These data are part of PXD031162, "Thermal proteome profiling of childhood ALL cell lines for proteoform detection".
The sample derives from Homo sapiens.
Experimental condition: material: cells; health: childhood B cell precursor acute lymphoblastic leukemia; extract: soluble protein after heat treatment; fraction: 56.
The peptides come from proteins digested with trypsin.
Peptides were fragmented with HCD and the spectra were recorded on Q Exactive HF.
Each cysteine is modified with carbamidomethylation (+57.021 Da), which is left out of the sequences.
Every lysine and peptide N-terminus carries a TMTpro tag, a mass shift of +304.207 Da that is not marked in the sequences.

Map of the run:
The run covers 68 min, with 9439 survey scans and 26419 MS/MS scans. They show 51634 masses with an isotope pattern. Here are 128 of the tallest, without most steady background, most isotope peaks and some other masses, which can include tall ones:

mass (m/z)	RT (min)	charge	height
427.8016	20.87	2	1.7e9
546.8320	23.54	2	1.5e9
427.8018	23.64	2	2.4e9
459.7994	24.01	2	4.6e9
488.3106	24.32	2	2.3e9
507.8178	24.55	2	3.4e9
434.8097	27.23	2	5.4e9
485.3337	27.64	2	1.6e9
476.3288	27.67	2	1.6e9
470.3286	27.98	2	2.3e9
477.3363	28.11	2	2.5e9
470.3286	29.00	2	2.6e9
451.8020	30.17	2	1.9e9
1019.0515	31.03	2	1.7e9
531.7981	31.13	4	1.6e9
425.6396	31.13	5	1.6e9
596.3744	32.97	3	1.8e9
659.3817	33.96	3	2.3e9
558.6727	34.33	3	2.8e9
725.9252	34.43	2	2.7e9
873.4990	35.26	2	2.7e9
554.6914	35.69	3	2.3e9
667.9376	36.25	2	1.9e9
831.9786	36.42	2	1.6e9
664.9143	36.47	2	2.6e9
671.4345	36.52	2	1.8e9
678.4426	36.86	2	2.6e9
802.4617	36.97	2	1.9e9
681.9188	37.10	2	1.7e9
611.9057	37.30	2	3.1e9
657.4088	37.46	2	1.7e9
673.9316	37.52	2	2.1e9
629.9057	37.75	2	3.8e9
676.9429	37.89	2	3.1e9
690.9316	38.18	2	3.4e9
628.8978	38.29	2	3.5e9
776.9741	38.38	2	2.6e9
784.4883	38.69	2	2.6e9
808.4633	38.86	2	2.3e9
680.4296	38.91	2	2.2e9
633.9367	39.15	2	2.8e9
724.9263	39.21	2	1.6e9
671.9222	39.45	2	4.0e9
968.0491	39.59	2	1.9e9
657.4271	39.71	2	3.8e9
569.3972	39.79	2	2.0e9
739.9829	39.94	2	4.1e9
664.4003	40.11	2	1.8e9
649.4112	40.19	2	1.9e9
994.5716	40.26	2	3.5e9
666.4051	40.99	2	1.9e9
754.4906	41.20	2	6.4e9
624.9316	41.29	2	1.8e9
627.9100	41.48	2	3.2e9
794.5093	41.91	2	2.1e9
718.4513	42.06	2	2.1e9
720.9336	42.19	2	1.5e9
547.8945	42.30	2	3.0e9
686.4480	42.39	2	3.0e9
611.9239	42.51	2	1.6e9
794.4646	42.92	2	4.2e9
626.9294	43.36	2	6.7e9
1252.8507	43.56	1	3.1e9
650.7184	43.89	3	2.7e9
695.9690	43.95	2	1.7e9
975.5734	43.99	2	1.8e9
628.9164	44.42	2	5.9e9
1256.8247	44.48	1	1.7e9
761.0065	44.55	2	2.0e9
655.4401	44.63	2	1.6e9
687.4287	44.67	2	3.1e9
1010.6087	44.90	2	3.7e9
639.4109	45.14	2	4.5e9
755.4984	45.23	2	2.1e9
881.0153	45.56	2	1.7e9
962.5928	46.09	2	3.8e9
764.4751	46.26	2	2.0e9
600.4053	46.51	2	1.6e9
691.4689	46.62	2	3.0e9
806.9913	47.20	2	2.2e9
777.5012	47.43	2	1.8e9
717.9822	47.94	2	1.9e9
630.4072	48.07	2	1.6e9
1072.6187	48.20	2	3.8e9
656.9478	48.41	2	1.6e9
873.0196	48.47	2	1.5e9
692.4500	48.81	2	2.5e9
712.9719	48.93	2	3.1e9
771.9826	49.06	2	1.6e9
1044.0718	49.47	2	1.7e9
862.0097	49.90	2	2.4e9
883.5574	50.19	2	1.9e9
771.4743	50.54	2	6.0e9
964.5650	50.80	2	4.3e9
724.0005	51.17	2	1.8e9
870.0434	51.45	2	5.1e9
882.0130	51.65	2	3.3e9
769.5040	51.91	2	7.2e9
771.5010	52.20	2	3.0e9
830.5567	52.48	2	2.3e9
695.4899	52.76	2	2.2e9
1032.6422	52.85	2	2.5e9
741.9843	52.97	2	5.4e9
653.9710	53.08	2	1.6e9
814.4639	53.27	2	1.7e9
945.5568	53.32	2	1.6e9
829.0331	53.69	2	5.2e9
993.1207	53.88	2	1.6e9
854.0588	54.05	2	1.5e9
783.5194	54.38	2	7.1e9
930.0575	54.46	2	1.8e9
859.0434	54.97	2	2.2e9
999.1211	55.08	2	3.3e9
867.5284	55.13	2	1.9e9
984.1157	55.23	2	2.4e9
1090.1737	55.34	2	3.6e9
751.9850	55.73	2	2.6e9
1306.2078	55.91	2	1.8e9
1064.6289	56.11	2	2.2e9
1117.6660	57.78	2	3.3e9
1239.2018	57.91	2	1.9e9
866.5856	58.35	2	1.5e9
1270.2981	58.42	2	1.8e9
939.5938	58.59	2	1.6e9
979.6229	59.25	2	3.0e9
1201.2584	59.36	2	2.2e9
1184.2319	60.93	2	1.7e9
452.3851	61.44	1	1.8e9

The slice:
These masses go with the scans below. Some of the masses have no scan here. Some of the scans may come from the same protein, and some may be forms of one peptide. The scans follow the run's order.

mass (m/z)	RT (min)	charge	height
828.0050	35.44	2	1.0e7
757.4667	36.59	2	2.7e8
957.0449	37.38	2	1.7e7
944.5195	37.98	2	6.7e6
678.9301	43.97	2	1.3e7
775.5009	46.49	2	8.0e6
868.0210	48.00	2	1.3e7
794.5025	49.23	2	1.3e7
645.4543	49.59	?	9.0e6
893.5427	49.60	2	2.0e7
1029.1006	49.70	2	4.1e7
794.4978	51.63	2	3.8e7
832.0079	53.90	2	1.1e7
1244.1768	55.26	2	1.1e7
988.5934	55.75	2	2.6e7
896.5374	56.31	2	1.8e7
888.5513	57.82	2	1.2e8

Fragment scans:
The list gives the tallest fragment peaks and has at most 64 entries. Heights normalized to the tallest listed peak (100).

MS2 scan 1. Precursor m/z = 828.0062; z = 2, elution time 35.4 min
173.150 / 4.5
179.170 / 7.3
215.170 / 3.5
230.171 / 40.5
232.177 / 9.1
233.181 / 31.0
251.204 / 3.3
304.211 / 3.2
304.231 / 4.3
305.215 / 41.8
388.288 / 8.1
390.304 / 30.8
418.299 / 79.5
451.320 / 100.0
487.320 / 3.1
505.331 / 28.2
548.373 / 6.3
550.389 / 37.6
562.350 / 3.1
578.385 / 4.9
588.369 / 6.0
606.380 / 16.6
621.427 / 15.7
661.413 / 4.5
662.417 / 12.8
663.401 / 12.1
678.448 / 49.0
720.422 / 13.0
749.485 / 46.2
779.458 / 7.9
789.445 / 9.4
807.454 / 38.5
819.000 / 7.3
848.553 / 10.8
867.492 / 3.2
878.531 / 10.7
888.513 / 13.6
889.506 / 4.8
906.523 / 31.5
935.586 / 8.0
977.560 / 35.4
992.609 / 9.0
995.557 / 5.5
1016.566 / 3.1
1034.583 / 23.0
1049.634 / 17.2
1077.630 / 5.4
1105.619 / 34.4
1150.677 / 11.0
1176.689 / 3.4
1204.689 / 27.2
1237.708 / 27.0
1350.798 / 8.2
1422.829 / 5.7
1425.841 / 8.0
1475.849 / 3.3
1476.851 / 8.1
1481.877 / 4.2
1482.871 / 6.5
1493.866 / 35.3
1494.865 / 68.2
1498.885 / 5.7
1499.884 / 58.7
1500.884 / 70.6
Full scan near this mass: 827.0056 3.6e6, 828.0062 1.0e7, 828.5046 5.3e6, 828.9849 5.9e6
Matched peaks: 451.320 -> y1, 550.389 -> y2, 621.427 -> y3, 678.448 -> y4, 749.485 -> y5, 848.553 -> y6, 935.586 -> y7, 992.609 -> y8, 1049.634 -> y9, 1150.677 -> y10, 1237.708 -> y11, 418.299 -> b1, 505.331 -> b2, 606.380 -> b3, 663.401 -> b4, 720.422 -> b5, 807.454 -> b6, 906.523 -> b7, 977.560 -> b8, 1034.583 -> b9, 1105.619 -> b10, 1204.689 -> b11, 487.320 -> b2-H2O, 588.369 -> b3-H2O, 789.445 -> b6-H2O, 888.513 -> b7-H2O, 1016.566 -> b9-H2O, 390.304 -> a1, 578.385 -> a3, 779.458 -> a6, 878.531 -> a7, 1077.630 -> a10, 1176.689 -> a11, 819.000 -> prec-H2O++, 305.215 -> intact tag
Proposed peptide: LSTGGSVAGAVK [high, 99%]
Protein: Histone deacetylase 2 (HDAC2, Q92769)

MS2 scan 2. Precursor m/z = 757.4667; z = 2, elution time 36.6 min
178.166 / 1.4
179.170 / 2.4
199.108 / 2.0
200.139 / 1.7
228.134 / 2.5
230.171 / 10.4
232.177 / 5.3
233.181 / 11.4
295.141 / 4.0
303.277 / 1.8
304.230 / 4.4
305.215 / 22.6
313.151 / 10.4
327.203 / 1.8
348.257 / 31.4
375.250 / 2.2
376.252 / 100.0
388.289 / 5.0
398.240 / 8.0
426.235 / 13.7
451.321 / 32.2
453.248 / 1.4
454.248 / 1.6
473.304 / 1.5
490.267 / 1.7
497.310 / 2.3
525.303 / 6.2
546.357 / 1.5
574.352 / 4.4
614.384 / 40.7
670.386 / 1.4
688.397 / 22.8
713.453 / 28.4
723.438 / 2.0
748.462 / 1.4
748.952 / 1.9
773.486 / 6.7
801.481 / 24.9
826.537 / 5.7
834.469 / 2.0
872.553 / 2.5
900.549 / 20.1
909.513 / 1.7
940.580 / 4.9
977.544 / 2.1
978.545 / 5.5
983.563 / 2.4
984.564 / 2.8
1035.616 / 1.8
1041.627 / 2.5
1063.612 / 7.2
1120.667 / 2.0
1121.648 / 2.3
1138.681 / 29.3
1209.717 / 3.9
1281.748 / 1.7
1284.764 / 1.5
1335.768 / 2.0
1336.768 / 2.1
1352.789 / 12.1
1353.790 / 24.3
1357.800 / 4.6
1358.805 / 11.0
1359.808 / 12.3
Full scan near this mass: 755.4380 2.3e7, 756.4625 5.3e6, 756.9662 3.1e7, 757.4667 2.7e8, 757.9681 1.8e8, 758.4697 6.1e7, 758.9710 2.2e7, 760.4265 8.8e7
Matched peaks: 451.321 -> y1, 614.384 -> y2, 713.453 -> y3, 826.537 -> y4, 940.580 -> y5, 1041.627 -> y6, 1138.681 -> y7, 376.252 -> b1, 473.304 -> b2, 574.352 -> b3, 688.397 -> b4, 801.481 -> b5, 900.549 -> b6, 1063.612 -> b7, 1120.667 -> y7-H2O, 1121.648 -> y7-NH3, 670.386 -> b4-H2O, 348.257 -> a1, 546.357 -> a3, 773.486 -> a5, 872.553 -> a6, 1035.616 -> a7, 748.462 -> prec-H2O++, 748.952 -> prec-NH3++, 199.108 -> internal PT, 200.139 -> internal NI-CO, 228.134 -> internal NI, 295.141 -> internal PTN-H2O, 313.151 -> internal PTN, 327.203 -> internal NIV, 426.235 -> internal PTNI, 490.267 -> internal NIVY, 525.303 -> internal PTNIV, 305.215 -> intact tag
Proposed peptide: APTNIVYK [high, 99%]
Protein: Replication protein A 32 kDa subunit (RPA2, P15927)

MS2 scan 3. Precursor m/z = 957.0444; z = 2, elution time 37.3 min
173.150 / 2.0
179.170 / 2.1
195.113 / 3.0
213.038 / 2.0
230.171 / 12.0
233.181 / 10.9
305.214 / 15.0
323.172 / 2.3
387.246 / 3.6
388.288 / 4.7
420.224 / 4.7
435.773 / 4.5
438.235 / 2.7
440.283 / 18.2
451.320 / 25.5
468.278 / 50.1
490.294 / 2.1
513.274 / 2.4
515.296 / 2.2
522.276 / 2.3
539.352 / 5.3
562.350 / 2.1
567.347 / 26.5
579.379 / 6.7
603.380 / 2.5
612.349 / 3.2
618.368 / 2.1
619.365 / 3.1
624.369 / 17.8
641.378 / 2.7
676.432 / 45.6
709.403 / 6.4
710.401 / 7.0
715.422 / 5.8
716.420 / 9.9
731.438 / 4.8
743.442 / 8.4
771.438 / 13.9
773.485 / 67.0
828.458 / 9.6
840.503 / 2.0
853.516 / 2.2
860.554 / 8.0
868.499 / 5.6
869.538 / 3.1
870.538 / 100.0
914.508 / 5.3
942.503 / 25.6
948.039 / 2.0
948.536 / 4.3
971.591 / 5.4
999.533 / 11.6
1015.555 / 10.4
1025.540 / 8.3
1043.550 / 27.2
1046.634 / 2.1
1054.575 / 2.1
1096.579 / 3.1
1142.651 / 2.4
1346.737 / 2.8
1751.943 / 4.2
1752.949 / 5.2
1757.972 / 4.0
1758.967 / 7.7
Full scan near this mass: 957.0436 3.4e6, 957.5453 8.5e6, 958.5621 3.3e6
Matched peaks: 451.320 -> y1, 579.379 -> y2, 676.432 -> y3, 773.485 -> y4, 870.538 -> y5, 971.591 -> y6, 1142.651 -> y8, 1346.737 -> y10, 468.278 -> b1, 567.347 -> b2, 624.369 -> b3, 771.438 -> b4, 828.458 -> b5, 942.503 -> b6, 1043.550 -> b7, 562.350 -> y2-NH3, 853.516 -> y5-NH3, 1025.540 -> b7-H2O, 440.283 -> a1, 539.352 -> a2, 743.442 -> a4, 914.508 -> a6, 1015.555 -> a7, 948.039 -> prec-H2O++, 948.536 -> prec-NH3++, 195.113 -> internal PP, 323.172 -> internal PPQ, 420.224 -> internal PPPQ, 305.214 -> intact tag
Proposed peptide: YVGFGNTPPPQK [high, 99%]
Protein: ADP-ribosylation factor GTPase-activating protein 1 (ARFGAP1, Q8N6T3)

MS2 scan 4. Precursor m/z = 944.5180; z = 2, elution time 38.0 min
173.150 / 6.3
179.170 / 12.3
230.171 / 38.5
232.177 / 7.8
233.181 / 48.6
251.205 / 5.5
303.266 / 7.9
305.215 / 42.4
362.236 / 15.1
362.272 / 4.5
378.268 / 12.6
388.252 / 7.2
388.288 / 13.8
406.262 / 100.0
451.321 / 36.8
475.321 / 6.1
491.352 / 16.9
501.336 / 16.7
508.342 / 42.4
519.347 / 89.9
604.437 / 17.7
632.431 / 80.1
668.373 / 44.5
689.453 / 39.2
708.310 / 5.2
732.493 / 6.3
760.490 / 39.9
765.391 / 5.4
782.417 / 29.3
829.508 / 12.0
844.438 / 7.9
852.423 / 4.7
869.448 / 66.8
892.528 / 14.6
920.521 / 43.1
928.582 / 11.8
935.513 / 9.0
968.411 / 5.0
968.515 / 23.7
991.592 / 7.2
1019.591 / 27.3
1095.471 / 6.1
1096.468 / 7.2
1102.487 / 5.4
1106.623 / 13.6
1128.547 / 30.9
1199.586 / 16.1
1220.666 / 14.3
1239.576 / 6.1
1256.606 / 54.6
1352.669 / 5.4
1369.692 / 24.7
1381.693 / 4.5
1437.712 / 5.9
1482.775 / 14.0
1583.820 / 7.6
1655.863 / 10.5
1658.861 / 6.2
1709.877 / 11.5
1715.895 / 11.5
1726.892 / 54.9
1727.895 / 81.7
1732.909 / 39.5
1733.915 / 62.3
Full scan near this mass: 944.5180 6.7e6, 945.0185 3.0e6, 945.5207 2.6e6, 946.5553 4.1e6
Matched peaks: 451.321 -> y1, 508.342 -> y2, 668.373 -> y3, 782.417 -> y4, 869.448 -> y5, 968.515 -> y6, 1128.547 -> y7, 1199.586 -> y8, 1256.606 -> y9, 1369.692 -> y10, 1482.775 -> y11, 406.262 -> b1, 519.347 -> b2, 632.431 -> b3, 689.453 -> b4, 760.490 -> b5, 920.521 -> b6, 1019.591 -> b7, 1106.623 -> b8, 1220.666 -> b9, 1437.712 -> b11, 765.391 -> y4-NH3, 852.423 -> y5-NH3, 1239.576 -> y9-NH3, 1352.669 -> y10-NH3, 501.336 -> b2-H2O, 378.268 -> a1, 491.352 -> a2, 604.437 -> a3, 732.493 -> a5, 892.528 -> a6, 991.592 -> a7, 935.513 -> prec-H2O++, 305.215 -> intact tag
Proposed peptide: TLLGACVSNCGK [high, 99%]
Protein: Signal transducing adapter molecule 1 (STAM, Q92783)

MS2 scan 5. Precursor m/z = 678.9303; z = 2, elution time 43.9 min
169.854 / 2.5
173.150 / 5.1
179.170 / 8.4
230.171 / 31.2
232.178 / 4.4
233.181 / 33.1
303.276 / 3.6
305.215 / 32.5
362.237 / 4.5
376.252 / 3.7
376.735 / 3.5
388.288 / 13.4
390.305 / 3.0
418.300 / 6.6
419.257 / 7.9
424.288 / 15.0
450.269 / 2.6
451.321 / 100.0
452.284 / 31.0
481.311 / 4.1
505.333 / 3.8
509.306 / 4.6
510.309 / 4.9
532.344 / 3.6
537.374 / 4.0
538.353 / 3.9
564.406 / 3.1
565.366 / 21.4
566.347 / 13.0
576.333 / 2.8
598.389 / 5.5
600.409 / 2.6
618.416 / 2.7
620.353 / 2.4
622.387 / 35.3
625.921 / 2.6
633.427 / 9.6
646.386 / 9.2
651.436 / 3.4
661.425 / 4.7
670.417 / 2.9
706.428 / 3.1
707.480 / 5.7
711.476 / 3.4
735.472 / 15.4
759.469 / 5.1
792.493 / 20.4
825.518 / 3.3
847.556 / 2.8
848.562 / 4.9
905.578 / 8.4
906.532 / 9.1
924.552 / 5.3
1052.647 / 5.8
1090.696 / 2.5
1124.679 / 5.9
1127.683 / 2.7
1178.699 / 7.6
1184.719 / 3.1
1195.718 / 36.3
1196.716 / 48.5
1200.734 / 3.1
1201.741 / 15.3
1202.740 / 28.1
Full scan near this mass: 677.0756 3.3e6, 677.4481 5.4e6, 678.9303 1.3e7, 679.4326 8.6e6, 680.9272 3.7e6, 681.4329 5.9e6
Matched peaks: 451.321 -> y1, 565.366 -> y2, 735.472 -> y4, 848.562 -> y5, 362.237 -> b1, 509.306 -> b2, 622.387 -> b3, 792.493 -> b5, 906.532 -> b6, 661.425 -> y3-NH3, 481.311 -> a2, 670.417 -> prec-NH3++, 305.215 -> intact tag
Proposed peptide: GFLGLNK [low, 60%]; or other [low, 40%]

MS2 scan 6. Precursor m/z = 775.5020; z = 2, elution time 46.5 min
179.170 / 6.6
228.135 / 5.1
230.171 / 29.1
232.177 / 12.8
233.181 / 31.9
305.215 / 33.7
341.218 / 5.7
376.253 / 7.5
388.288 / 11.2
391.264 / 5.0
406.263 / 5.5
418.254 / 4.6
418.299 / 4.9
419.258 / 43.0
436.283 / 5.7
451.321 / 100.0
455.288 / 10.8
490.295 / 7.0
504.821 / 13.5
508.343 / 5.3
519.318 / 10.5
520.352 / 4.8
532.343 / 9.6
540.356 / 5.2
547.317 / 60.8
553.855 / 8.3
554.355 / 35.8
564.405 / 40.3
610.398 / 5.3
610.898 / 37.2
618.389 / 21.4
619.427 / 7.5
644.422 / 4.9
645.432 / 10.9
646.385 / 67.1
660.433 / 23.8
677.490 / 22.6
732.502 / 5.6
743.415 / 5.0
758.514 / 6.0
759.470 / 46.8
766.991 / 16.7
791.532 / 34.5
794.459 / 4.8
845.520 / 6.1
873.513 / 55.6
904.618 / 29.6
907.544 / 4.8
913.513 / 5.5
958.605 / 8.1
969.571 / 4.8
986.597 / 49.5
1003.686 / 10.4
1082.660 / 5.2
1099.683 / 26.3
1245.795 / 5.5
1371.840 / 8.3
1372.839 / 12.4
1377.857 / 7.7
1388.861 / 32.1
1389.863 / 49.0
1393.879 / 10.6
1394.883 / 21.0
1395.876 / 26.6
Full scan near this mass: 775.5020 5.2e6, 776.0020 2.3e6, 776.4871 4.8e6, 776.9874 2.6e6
Matched peaks: 451.321 -> y1, 564.405 -> y2, 677.490 -> y3, 791.532 -> y4, 904.618 -> y5, 1003.686 -> y6, 419.258 -> b1, 547.317 -> b2, 646.385 -> b3, 759.470 -> b4, 873.513 -> b5, 986.597 -> b6, 1099.683 -> b7, 969.571 -> b6-NH3, 1082.660 -> b7-NH3, 391.264 -> a1, 519.318 -> a2, 618.389 -> a3, 845.520 -> a5, 958.605 -> a6, 766.991 -> prec-NH3++, 228.135 -> internal QV, 341.218 -> internal QVL, 305.215 -> intact tag
Proposed peptide: NQVLNLIK [high, 99%]
Protein: Replication protein A 32 kDa subunit (RPA2, P15927)

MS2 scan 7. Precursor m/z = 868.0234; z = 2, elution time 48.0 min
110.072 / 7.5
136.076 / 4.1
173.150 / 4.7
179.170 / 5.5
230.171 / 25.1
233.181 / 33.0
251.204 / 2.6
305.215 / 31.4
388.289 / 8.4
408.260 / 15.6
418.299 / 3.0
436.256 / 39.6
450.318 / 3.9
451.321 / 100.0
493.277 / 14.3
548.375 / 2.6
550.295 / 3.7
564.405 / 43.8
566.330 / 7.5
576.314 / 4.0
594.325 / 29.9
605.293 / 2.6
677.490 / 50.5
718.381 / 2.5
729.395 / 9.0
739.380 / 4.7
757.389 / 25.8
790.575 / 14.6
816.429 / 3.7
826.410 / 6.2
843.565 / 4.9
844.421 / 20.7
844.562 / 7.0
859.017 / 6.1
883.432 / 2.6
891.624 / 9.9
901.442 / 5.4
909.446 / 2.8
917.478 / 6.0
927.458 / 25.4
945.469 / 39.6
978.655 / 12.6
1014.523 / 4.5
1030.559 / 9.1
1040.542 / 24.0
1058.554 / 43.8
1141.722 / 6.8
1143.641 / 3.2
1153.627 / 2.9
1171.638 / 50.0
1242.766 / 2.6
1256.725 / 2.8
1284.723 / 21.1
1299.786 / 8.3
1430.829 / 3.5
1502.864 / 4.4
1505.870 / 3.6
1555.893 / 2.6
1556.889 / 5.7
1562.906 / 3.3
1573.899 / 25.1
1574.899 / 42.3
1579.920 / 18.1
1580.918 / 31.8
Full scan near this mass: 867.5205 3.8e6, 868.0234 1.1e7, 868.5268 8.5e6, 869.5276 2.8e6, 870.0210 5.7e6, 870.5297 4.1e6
Matched peaks: 451.321 -> y1, 564.405 -> y2, 677.490 -> y3, 790.575 -> y4, 891.624 -> y5, 978.655 -> y6, 1141.722 -> y7, 1242.766 -> y8, 1299.786 -> y9, 436.256 -> b1, 493.277 -> b2, 594.325 -> b3, 757.389 -> b4, 844.421 -> b5, 945.469 -> b6, 1058.554 -> b7, 1171.638 -> b8, 1284.723 -> b9, 576.314 -> b3-H2O, 739.380 -> b4-H2O, 826.410 -> b5-H2O, 927.458 -> b6-H2O, 1040.542 -> b7-H2O, 1153.627 -> b8-H2O, 408.260 -> a1, 566.330 -> a3, 729.395 -> a4, 816.429 -> a5, 917.478 -> a6, 1030.559 -> a7, 1143.641 -> a8, 1256.725 -> a9, 859.017 -> prec-H2O++, 136.076 -> imm(Y), 305.215 -> intact tag
Proposed peptide: MGTYSTILIK [fairly high, 90%]; or MGTYSTLLIK [very low, 5%]
Protein: Sterile alpha motif domain-containing protein 9 (SAMD9, Q5K651) (or a close relative)

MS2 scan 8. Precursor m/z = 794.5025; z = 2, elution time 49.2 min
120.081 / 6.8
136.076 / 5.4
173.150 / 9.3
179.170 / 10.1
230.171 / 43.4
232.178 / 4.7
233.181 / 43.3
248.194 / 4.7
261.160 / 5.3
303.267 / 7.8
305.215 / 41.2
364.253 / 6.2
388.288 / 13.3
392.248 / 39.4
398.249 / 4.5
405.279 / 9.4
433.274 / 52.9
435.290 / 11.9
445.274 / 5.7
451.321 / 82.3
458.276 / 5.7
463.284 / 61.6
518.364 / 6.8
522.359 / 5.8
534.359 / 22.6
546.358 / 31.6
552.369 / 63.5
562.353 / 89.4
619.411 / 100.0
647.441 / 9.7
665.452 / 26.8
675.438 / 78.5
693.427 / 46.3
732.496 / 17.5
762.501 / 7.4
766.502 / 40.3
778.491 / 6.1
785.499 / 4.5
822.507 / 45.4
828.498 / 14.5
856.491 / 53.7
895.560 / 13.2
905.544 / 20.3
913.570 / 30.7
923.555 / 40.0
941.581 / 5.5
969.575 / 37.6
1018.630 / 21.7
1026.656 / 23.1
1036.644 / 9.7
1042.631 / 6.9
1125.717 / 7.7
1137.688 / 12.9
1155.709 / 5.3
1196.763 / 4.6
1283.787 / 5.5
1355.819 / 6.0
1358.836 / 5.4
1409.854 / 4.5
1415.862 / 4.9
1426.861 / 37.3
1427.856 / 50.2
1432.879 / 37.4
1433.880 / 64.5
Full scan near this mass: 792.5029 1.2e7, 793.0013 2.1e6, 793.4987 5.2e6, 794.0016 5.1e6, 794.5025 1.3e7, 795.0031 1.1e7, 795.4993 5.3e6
Matched peaks: 451.321 -> y1, 552.369 -> y2, 665.452 -> y3, 766.502 -> y4, 913.570 -> y5, 1026.656 -> y6, 1125.717 -> y7, 1196.763 -> y8, 392.248 -> b1, 463.284 -> b2, 562.353 -> b3, 675.438 -> b4, 822.507 -> b5, 923.555 -> b6, 1036.644 -> b7, 1137.688 -> b8, 647.441 -> y3-H2O, 895.560 -> y5-H2O, 445.274 -> b2-H2O, 905.544 -> b6-H2O, 1018.630 -> b7-H2O, 364.253 -> a1, 435.290 -> a2, 534.359 -> a3, 785.499 -> prec-H2O++, 261.160 -> internal LF, 120.081 -> imm(F), 305.215 -> intact tag
Proposed peptide: SAVLFTITK [high, 99%]
Protein: Ribosomal protein S6 kinase alpha-3 (RPS6KA3, P51812)

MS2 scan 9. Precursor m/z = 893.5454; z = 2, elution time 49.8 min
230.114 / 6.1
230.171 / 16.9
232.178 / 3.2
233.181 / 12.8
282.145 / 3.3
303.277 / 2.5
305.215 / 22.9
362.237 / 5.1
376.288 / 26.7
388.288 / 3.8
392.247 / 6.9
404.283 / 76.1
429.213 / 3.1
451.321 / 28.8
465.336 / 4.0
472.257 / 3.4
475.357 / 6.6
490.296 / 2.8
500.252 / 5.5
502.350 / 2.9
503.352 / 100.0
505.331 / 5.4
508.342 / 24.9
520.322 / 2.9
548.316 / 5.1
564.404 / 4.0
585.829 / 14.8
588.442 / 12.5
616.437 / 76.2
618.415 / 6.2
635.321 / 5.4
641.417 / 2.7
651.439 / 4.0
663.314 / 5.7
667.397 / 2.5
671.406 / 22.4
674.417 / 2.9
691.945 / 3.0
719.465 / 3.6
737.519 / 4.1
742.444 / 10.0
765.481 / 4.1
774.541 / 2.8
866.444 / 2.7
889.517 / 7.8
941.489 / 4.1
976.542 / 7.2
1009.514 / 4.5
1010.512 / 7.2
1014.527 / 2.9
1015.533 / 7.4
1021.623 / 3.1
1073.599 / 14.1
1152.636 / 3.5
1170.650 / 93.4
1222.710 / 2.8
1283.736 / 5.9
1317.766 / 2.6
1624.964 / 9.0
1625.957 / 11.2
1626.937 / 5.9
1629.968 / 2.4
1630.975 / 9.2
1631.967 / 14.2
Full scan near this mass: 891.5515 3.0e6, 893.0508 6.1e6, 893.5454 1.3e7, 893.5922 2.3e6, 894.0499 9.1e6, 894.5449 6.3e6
Matched peaks: 451.321 -> y1, 508.342 -> y2, 671.406 -> y3, 742.444 -> y4, 889.517 -> y5, 976.542 -> y6, 1073.599 -> y7, 1170.650 -> y8, 585.829 -> y8++, 1283.736 -> y9, 404.283 -> b1, 503.352 -> b2, 616.437 -> b3, 1152.636 -> y8-H2O, 1317.766 -> b10-H2O, 376.288 -> a1, 475.357 -> a2, 588.442 -> a3, 282.145 -> internal PPS, 429.213 -> internal PPSF, 500.252 -> internal PPSFA, 663.314 -> internal PPSFAY, 305.215 -> intact tag
Proposed peptide: VVIPPSFAYGK [high, 99%]
Protein: Peptidyl-prolyl cis-trans isomerase FKBP7 (FKBP7, Q9Y680)

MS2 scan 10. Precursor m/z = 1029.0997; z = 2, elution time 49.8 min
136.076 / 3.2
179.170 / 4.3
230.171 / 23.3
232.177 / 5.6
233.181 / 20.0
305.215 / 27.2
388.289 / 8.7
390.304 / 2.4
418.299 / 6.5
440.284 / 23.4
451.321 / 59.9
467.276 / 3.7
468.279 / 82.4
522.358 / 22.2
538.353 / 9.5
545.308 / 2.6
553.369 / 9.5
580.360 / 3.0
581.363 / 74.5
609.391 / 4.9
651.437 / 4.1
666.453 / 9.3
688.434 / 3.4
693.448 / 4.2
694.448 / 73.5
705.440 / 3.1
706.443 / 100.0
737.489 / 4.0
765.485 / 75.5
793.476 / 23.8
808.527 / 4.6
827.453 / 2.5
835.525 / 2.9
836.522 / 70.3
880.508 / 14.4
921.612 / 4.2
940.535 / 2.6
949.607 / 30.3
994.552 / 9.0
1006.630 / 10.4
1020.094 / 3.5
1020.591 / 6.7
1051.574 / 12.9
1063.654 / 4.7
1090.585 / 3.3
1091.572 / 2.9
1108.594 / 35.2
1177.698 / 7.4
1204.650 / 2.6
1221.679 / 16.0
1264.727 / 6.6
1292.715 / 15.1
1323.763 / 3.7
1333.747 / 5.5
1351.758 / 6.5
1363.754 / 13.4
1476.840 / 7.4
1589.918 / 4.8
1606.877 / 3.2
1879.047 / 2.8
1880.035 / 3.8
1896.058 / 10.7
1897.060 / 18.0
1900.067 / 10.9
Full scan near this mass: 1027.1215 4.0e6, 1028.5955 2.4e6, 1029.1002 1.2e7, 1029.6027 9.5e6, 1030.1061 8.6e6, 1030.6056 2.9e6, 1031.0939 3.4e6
Matched peaks: 451.321 -> y1, 522.358 -> y2, 609.391 -> y3, 706.443 -> y4, 793.476 -> y5, 880.508 -> y6, 994.552 -> y7, 1051.574 -> y8, 1108.594 -> y9, 1221.679 -> y10, 1292.715 -> y11, 1363.754 -> y12, 1476.840 -> y13, 1589.918 -> y14, 468.279 -> b1, 581.363 -> b2, 694.448 -> b3, 765.485 -> b4, 836.522 -> b5, 949.607 -> b6, 1006.630 -> b7, 1063.654 -> b8, 1177.698 -> b9, 1264.727 -> b10, 1351.758 -> b11, 1606.877 -> b14, 688.434 -> y4-H2O, 1090.585 -> y9-H2O, 1091.572 -> y9-NH3, 1204.650 -> y10-NH3, 1333.747 -> b11-H2O, 440.284 -> a1, 553.369 -> a2, 666.453 -> a3, 737.489 -> a4, 808.527 -> a5, 921.612 -> a6, 1323.763 -> a11, 1020.094 -> prec-H2O++, 1020.591 -> prec-NH3++, 136.076 -> imm(Y), 305.215 -> intact tag
Proposed peptide: YLLAALGGNSSPSAK [high, 99%]
Protein: Large ribosomal subunit protein P2 (RPLP2, P05387)

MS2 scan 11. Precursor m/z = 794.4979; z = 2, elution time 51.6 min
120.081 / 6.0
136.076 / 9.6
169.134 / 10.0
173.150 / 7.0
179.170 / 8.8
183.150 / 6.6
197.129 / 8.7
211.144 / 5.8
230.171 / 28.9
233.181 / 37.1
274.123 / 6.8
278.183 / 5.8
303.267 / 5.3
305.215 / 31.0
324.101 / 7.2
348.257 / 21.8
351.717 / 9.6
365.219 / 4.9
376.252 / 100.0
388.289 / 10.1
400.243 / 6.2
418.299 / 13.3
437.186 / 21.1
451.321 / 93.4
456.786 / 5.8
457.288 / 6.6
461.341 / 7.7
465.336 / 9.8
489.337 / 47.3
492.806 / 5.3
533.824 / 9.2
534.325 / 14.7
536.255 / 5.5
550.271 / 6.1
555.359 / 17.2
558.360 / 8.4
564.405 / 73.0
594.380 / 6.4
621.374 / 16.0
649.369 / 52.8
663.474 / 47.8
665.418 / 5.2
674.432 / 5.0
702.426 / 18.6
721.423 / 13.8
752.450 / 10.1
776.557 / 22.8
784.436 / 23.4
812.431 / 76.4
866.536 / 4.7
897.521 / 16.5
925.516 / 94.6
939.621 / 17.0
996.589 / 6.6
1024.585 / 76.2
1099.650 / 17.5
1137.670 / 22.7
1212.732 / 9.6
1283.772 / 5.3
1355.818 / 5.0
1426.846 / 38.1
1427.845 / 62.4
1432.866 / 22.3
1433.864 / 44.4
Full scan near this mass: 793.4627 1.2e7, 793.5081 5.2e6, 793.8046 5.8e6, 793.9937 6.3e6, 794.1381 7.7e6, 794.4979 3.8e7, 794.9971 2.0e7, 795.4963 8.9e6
Matched peaks: 451.321 -> y1, 564.405 -> y2, 663.474 -> y3, 776.557 -> y4, 939.621 -> y5, 1099.650 -> y6, 1212.732 -> y7, 376.252 -> b1, 489.337 -> b2, 649.369 -> b3, 812.431 -> b4, 925.516 -> b5, 1024.585 -> b6, 1137.670 -> b7, 348.257 -> a1, 461.341 -> a2, 621.374 -> a3, 784.436 -> a4, 897.521 -> a5, 996.589 -> a6, 274.123 -> internal LC, 324.101 -> internal CY, 437.186 -> internal LCY, 536.255 -> internal CYLV, 550.271 -> internal LCYL, 136.076 -> imm(Y), 305.215 -> intact tag
Proposed peptide: ALCYLVLK [high, 99%]
Protein: Mitochondrial import receptor subunit TOM34 (TOMM34, Q15785)

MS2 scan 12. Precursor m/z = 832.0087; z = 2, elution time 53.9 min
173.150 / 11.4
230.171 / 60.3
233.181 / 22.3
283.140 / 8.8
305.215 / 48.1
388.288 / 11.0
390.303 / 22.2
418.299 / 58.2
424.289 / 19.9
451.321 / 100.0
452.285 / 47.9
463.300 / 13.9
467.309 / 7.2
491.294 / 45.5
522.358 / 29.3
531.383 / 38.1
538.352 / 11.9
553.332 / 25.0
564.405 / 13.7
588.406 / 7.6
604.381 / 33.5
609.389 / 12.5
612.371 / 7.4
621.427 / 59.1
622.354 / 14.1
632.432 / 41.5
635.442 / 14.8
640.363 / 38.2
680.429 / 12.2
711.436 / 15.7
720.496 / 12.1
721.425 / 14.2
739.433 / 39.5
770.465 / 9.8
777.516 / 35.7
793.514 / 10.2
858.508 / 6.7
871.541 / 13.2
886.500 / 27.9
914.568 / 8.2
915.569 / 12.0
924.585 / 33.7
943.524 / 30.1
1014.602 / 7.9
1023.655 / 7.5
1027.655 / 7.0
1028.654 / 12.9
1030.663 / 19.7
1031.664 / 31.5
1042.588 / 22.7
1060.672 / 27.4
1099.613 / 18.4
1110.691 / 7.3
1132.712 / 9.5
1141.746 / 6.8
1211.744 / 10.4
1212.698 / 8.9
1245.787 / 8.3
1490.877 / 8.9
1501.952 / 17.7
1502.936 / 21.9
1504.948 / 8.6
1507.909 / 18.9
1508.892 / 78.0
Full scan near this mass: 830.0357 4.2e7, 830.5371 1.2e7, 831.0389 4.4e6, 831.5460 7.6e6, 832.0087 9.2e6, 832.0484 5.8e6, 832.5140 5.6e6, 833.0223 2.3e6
Matched peaks: 451.321 -> y1, 564.405 -> y2, 621.427 -> y3, 720.496 -> y4, 777.516 -> y5, 924.585 -> y6, 1023.655 -> y7, 1110.691 -> y8, 1211.744 -> y9, 452.285 -> b1, 553.332 -> b2, 640.363 -> b3, 739.433 -> b4, 886.500 -> b5, 943.524 -> b6, 1042.588 -> b7, 1099.613 -> b8, 1212.698 -> b9, 622.354 -> b3-H2O, 721.425 -> b4-H2O, 424.289 -> a1, 612.371 -> a3, 711.436 -> a4, 858.508 -> a5, 1014.602 -> a7, 305.215 -> intact tag
Proposed peptide: FTSVFGVGLK [high, 99%]
Protein: DNA nucleotidylexotransferase (DNTT, P04053)

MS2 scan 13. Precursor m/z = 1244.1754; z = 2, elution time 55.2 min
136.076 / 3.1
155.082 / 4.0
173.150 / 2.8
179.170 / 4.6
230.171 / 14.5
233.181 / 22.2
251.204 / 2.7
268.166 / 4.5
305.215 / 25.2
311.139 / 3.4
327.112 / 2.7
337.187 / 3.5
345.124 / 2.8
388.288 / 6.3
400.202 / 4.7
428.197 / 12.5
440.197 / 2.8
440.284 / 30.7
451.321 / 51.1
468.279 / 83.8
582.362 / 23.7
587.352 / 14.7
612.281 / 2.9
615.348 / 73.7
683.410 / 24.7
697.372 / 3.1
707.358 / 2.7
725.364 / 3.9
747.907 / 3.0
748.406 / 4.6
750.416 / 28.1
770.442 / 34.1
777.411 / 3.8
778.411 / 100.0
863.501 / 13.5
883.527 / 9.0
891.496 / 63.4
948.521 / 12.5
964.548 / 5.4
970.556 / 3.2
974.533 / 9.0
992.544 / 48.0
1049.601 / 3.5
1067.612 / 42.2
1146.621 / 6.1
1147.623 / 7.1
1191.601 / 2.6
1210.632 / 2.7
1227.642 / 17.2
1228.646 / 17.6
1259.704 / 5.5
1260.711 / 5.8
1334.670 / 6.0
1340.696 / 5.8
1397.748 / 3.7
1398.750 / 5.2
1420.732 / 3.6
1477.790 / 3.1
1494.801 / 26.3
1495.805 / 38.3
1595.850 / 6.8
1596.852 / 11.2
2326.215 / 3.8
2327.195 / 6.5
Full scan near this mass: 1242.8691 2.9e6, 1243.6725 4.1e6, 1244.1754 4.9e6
Matched peaks: 451.321 -> y1, 582.362 -> y2, 683.410 -> y3, 770.442 -> y4, 883.527 -> y5, 970.556 -> y6, 1067.612 -> y7, 1227.642 -> y8, 1397.748 -> y10, 1494.801 -> y11, 747.907 -> y11++, 1595.850 -> y12, 468.279 -> b1, 615.348 -> b2, 778.411 -> b3, 891.496 -> b4, 992.544 -> b5, 1146.621 -> b7, 1259.704 -> b8, 1049.601 -> y7-H2O, 974.533 -> b5-H2O, 440.284 -> a1, 587.352 -> a2, 750.416 -> a3, 863.501 -> a4, 964.548 -> a5, 155.082 -> internal PG, 268.166 -> internal PGI, 311.139 -> internal FY, 327.112 -> internal CPS-H2O, 345.124 -> internal CPS, 428.197 -> internal PGIC, 612.281 -> internal PGICPS, 136.076 -> imm(Y), 305.215 -> intact tag, 748.406 -> y11++ isotope, 1147.623 -> b7 isotope, 1228.646 -> y8 isotope, 1260.711 -> b8 isotope, 1398.750 -> y10 isotope, 1495.805 -> y11 isotope, 1596.852 -> y12 isotope
Proposed peptide: YFYITPGICPSLSTMK isolated at M+1 [high, 99%]
Protein: PAX-interacting protein 1 (PAXIP1, Q6ZW49)

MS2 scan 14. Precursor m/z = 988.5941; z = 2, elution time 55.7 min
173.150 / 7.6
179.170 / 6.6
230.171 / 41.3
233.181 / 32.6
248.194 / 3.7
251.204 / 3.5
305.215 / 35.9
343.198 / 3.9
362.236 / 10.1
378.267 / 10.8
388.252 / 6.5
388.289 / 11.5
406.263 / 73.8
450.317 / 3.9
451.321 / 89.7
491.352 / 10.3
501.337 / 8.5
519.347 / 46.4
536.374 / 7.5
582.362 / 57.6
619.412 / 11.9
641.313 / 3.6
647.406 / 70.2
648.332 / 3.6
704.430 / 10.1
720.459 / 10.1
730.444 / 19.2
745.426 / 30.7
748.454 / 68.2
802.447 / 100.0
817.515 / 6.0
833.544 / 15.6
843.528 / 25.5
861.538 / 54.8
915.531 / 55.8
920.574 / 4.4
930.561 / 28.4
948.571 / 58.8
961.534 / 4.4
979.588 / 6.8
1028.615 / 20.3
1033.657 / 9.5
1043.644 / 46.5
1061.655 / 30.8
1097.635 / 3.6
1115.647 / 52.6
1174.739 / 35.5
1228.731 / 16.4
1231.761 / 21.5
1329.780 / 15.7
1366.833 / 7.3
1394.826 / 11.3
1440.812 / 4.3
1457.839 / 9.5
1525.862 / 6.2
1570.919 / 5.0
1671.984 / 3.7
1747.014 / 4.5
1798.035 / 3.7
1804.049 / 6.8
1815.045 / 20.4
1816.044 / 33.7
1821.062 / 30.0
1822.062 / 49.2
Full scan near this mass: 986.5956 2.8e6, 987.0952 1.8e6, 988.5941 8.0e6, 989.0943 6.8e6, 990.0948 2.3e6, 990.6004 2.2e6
Matched peaks: 451.321 -> y1, 582.362 -> y2, 745.426 -> y3, 802.447 -> y4, 915.531 -> y5, 1028.615 -> y6, 1115.647 -> y7, 1228.731 -> y8, 1329.780 -> y9, 1457.839 -> y10, 1570.919 -> y11, 406.263 -> b1, 519.347 -> b2, 647.406 -> b3, 748.454 -> b4, 861.538 -> b5, 948.571 -> b6, 1061.655 -> b7, 1174.739 -> b8, 1231.761 -> b9, 1394.826 -> b10, 1525.862 -> b11, 1097.635 -> y7-H2O, 1440.812 -> y10-NH3, 501.337 -> b2-H2O, 730.444 -> b4-H2O, 843.528 -> b5-H2O, 930.561 -> b6-H2O, 1043.644 -> b7-H2O, 378.267 -> a1, 491.352 -> a2, 619.412 -> a3, 720.459 -> a4, 833.544 -> a5, 920.574 -> a6, 1033.657 -> a7, 1366.833 -> a10, 979.588 -> prec-H2O++, 343.198 -> internal LQT, 305.215 -> intact tag
Proposed peptide: TLQTISLLGYMK [high, 99%]
Protein: SWI/SNF-related matrix-associated actin-dependent regulator of chromatin subfamily A member 5 (SMARCA5, O60264)

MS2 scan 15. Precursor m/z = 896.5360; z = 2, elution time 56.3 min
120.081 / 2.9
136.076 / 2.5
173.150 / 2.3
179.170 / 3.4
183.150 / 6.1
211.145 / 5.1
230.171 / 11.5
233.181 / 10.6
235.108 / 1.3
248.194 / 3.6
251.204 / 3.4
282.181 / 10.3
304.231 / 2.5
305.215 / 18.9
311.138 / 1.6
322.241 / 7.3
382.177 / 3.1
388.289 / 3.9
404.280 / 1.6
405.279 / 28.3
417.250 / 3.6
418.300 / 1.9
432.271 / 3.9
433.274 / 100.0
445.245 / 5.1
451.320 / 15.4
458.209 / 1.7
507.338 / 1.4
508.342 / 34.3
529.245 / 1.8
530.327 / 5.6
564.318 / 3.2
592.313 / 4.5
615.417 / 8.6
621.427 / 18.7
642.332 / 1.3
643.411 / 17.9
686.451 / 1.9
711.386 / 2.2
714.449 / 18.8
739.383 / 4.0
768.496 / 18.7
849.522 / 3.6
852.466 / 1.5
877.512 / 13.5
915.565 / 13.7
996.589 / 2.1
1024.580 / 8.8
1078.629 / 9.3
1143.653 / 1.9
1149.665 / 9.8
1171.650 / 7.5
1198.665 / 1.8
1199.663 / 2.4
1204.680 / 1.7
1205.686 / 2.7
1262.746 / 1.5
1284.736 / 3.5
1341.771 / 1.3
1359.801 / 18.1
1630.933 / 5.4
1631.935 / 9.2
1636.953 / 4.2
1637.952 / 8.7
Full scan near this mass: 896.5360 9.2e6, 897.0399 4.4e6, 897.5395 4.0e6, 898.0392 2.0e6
Matched peaks: 451.320 -> y1, 508.342 -> y2, 621.427 -> y3, 768.496 -> y4, 915.565 -> y5, 1078.629 -> y6, 1149.665 -> y7, 1262.746 -> y8, 1359.801 -> y9, 433.274 -> b1, 530.327 -> b2, 643.411 -> b3, 714.449 -> b4, 877.512 -> b5, 1024.580 -> b6, 1171.650 -> b7, 1284.736 -> b8, 405.279 -> a1, 615.417 -> a3, 686.451 -> a4, 849.522 -> a5, 996.589 -> a6, 1143.653 -> a7, 183.150 -> internal PI-CO, 211.145 -> internal PI, 235.108 -> internal AY, 282.181 -> internal PIA, 311.138 -> internal YF, 382.177 -> internal AYF, 445.245 -> internal PIAY, 458.209 -> internal YFF, 529.245 -> internal AYFF, 592.313 -> internal PIAYF, 739.383 -> internal PIAYFF, 120.081 -> imm(F), 136.076 -> imm(Y), 305.215 -> intact tag
Proposed peptide: QPIAYFFLGK [high, 99%]
Protein: Sterile alpha motif domain-containing protein 9 (SAMD9, Q5K651)

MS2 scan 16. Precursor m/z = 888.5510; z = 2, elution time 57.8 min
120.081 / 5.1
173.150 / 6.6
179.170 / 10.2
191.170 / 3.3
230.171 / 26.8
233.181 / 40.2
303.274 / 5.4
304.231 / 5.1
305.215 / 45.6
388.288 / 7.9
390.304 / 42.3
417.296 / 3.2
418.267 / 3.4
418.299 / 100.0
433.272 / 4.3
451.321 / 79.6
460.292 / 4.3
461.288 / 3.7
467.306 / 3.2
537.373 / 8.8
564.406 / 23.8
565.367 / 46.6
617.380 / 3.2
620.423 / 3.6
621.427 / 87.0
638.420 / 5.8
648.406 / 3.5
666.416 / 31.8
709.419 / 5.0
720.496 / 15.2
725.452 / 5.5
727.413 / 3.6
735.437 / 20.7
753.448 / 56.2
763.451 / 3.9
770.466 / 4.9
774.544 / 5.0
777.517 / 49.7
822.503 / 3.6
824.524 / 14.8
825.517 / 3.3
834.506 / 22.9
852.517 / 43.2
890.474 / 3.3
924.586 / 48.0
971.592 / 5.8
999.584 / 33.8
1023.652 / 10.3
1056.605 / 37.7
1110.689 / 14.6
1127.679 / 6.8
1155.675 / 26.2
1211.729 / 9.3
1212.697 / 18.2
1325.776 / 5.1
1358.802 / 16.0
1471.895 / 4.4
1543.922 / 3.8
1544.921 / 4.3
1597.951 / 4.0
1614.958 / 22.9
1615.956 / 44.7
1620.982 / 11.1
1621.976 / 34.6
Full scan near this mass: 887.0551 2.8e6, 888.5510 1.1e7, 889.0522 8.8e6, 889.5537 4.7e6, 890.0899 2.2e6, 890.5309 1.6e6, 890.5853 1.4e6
Against scan 12, the neutral mass is about 113.08 Da heavier. The peaks in common include that scan's y2, y3, y4, y5, y6, y7, y8 and y9. Shifted by that mass: that scan's b1 to 565.367 (b2 here), b2 to 666.416 (b3 here), b3 to 753.448 (b4 here), b4 to 852.517 (b5 here), b5 to 999.584 (b6 here).
Matched peaks: 451.321 -> y1, 564.406 -> y2, 621.427 -> y3, 720.496 -> y4, 777.517 -> y5, 924.586 -> y6, 1023.652 -> y7, 1110.689 -> y8, 1211.729 -> y9, 1358.802 -> y10, 418.299 -> b1, 565.367 -> b2, 666.416 -> b3, 753.448 -> b4, 852.517 -> b5, 999.584 -> b6, 1056.605 -> b7, 1155.675 -> b8, 1212.697 -> b9, 1325.776 -> b10, 648.406 -> b3-H2O, 735.437 -> b4-H2O, 834.506 -> b5-H2O, 390.304 -> a1, 537.373 -> a2, 638.420 -> a3, 725.452 -> a4, 824.524 -> a5, 971.592 -> a6, 1127.679 -> a8, 120.081 -> imm(F), 305.215 -> intact tag
Proposed peptide: LFTSVFGVGLK [high, 99%]
Protein: DNA nucleotidylexotransferase (DNTT, P04053)

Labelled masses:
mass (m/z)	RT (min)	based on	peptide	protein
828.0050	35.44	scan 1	LSTGGSVAGAVK	HDAC2
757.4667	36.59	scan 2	APTNIVYK	RPA2
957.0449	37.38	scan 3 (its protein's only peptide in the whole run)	YVGFGNTPPPQK	ARFGAP1 (rests on one peptide)
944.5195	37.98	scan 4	TLLGACVSNCGK	STAM
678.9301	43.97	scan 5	GFLGLNK (uncertain)	-
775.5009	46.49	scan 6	NQVLNLIK	RPA2
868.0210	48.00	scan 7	MGTYSTILIK	SAMD9 (or a close relative)
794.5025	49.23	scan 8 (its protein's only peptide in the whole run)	SAVLFTITK	RPS6KA3 (rests on one peptide)
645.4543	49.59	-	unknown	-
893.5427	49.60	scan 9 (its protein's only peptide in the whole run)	VVIPPSFAYGK	FKBP7 (rests on one peptide)
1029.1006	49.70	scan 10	YLLAALGGNSSPSAK	RPLP2
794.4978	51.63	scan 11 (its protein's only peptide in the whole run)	ALCYLVLK	TOMM34 (rests on one peptide)
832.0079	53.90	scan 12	FTSVFGVGLK	DNTT
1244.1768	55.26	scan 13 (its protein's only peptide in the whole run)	YFYITPGICPSLSTMK isolated at M+1	PAXIP1 (rests on one peptide)
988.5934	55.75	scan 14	TLQTISLLGYMK	SMARCA5
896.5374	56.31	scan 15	QPIAYFFLGK	SAMD9
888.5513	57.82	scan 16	LFTSVFGVGLK	DNTT

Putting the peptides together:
- Scans 2 and 6: 2 peptides of Replication protein A 32 kDa subunit (RPA2, P15927). These scans cover residues 86-93 and 210-217 of its 270 residues.
- Scans 7 and 15: 2 peptides of Sterile alpha motif domain-containing protein 9 (SAMD9, Q5K651). These scans cover residues 960-969 and 1476-1485 of its 1589 residues. 1 of the peptides could also come from a close relative.
- Scans 12 and 16: 2 peptides of DNA nucleotidylexotransferase (DNTT, P04053). These scans cover residues 251-261 of its 509 residues.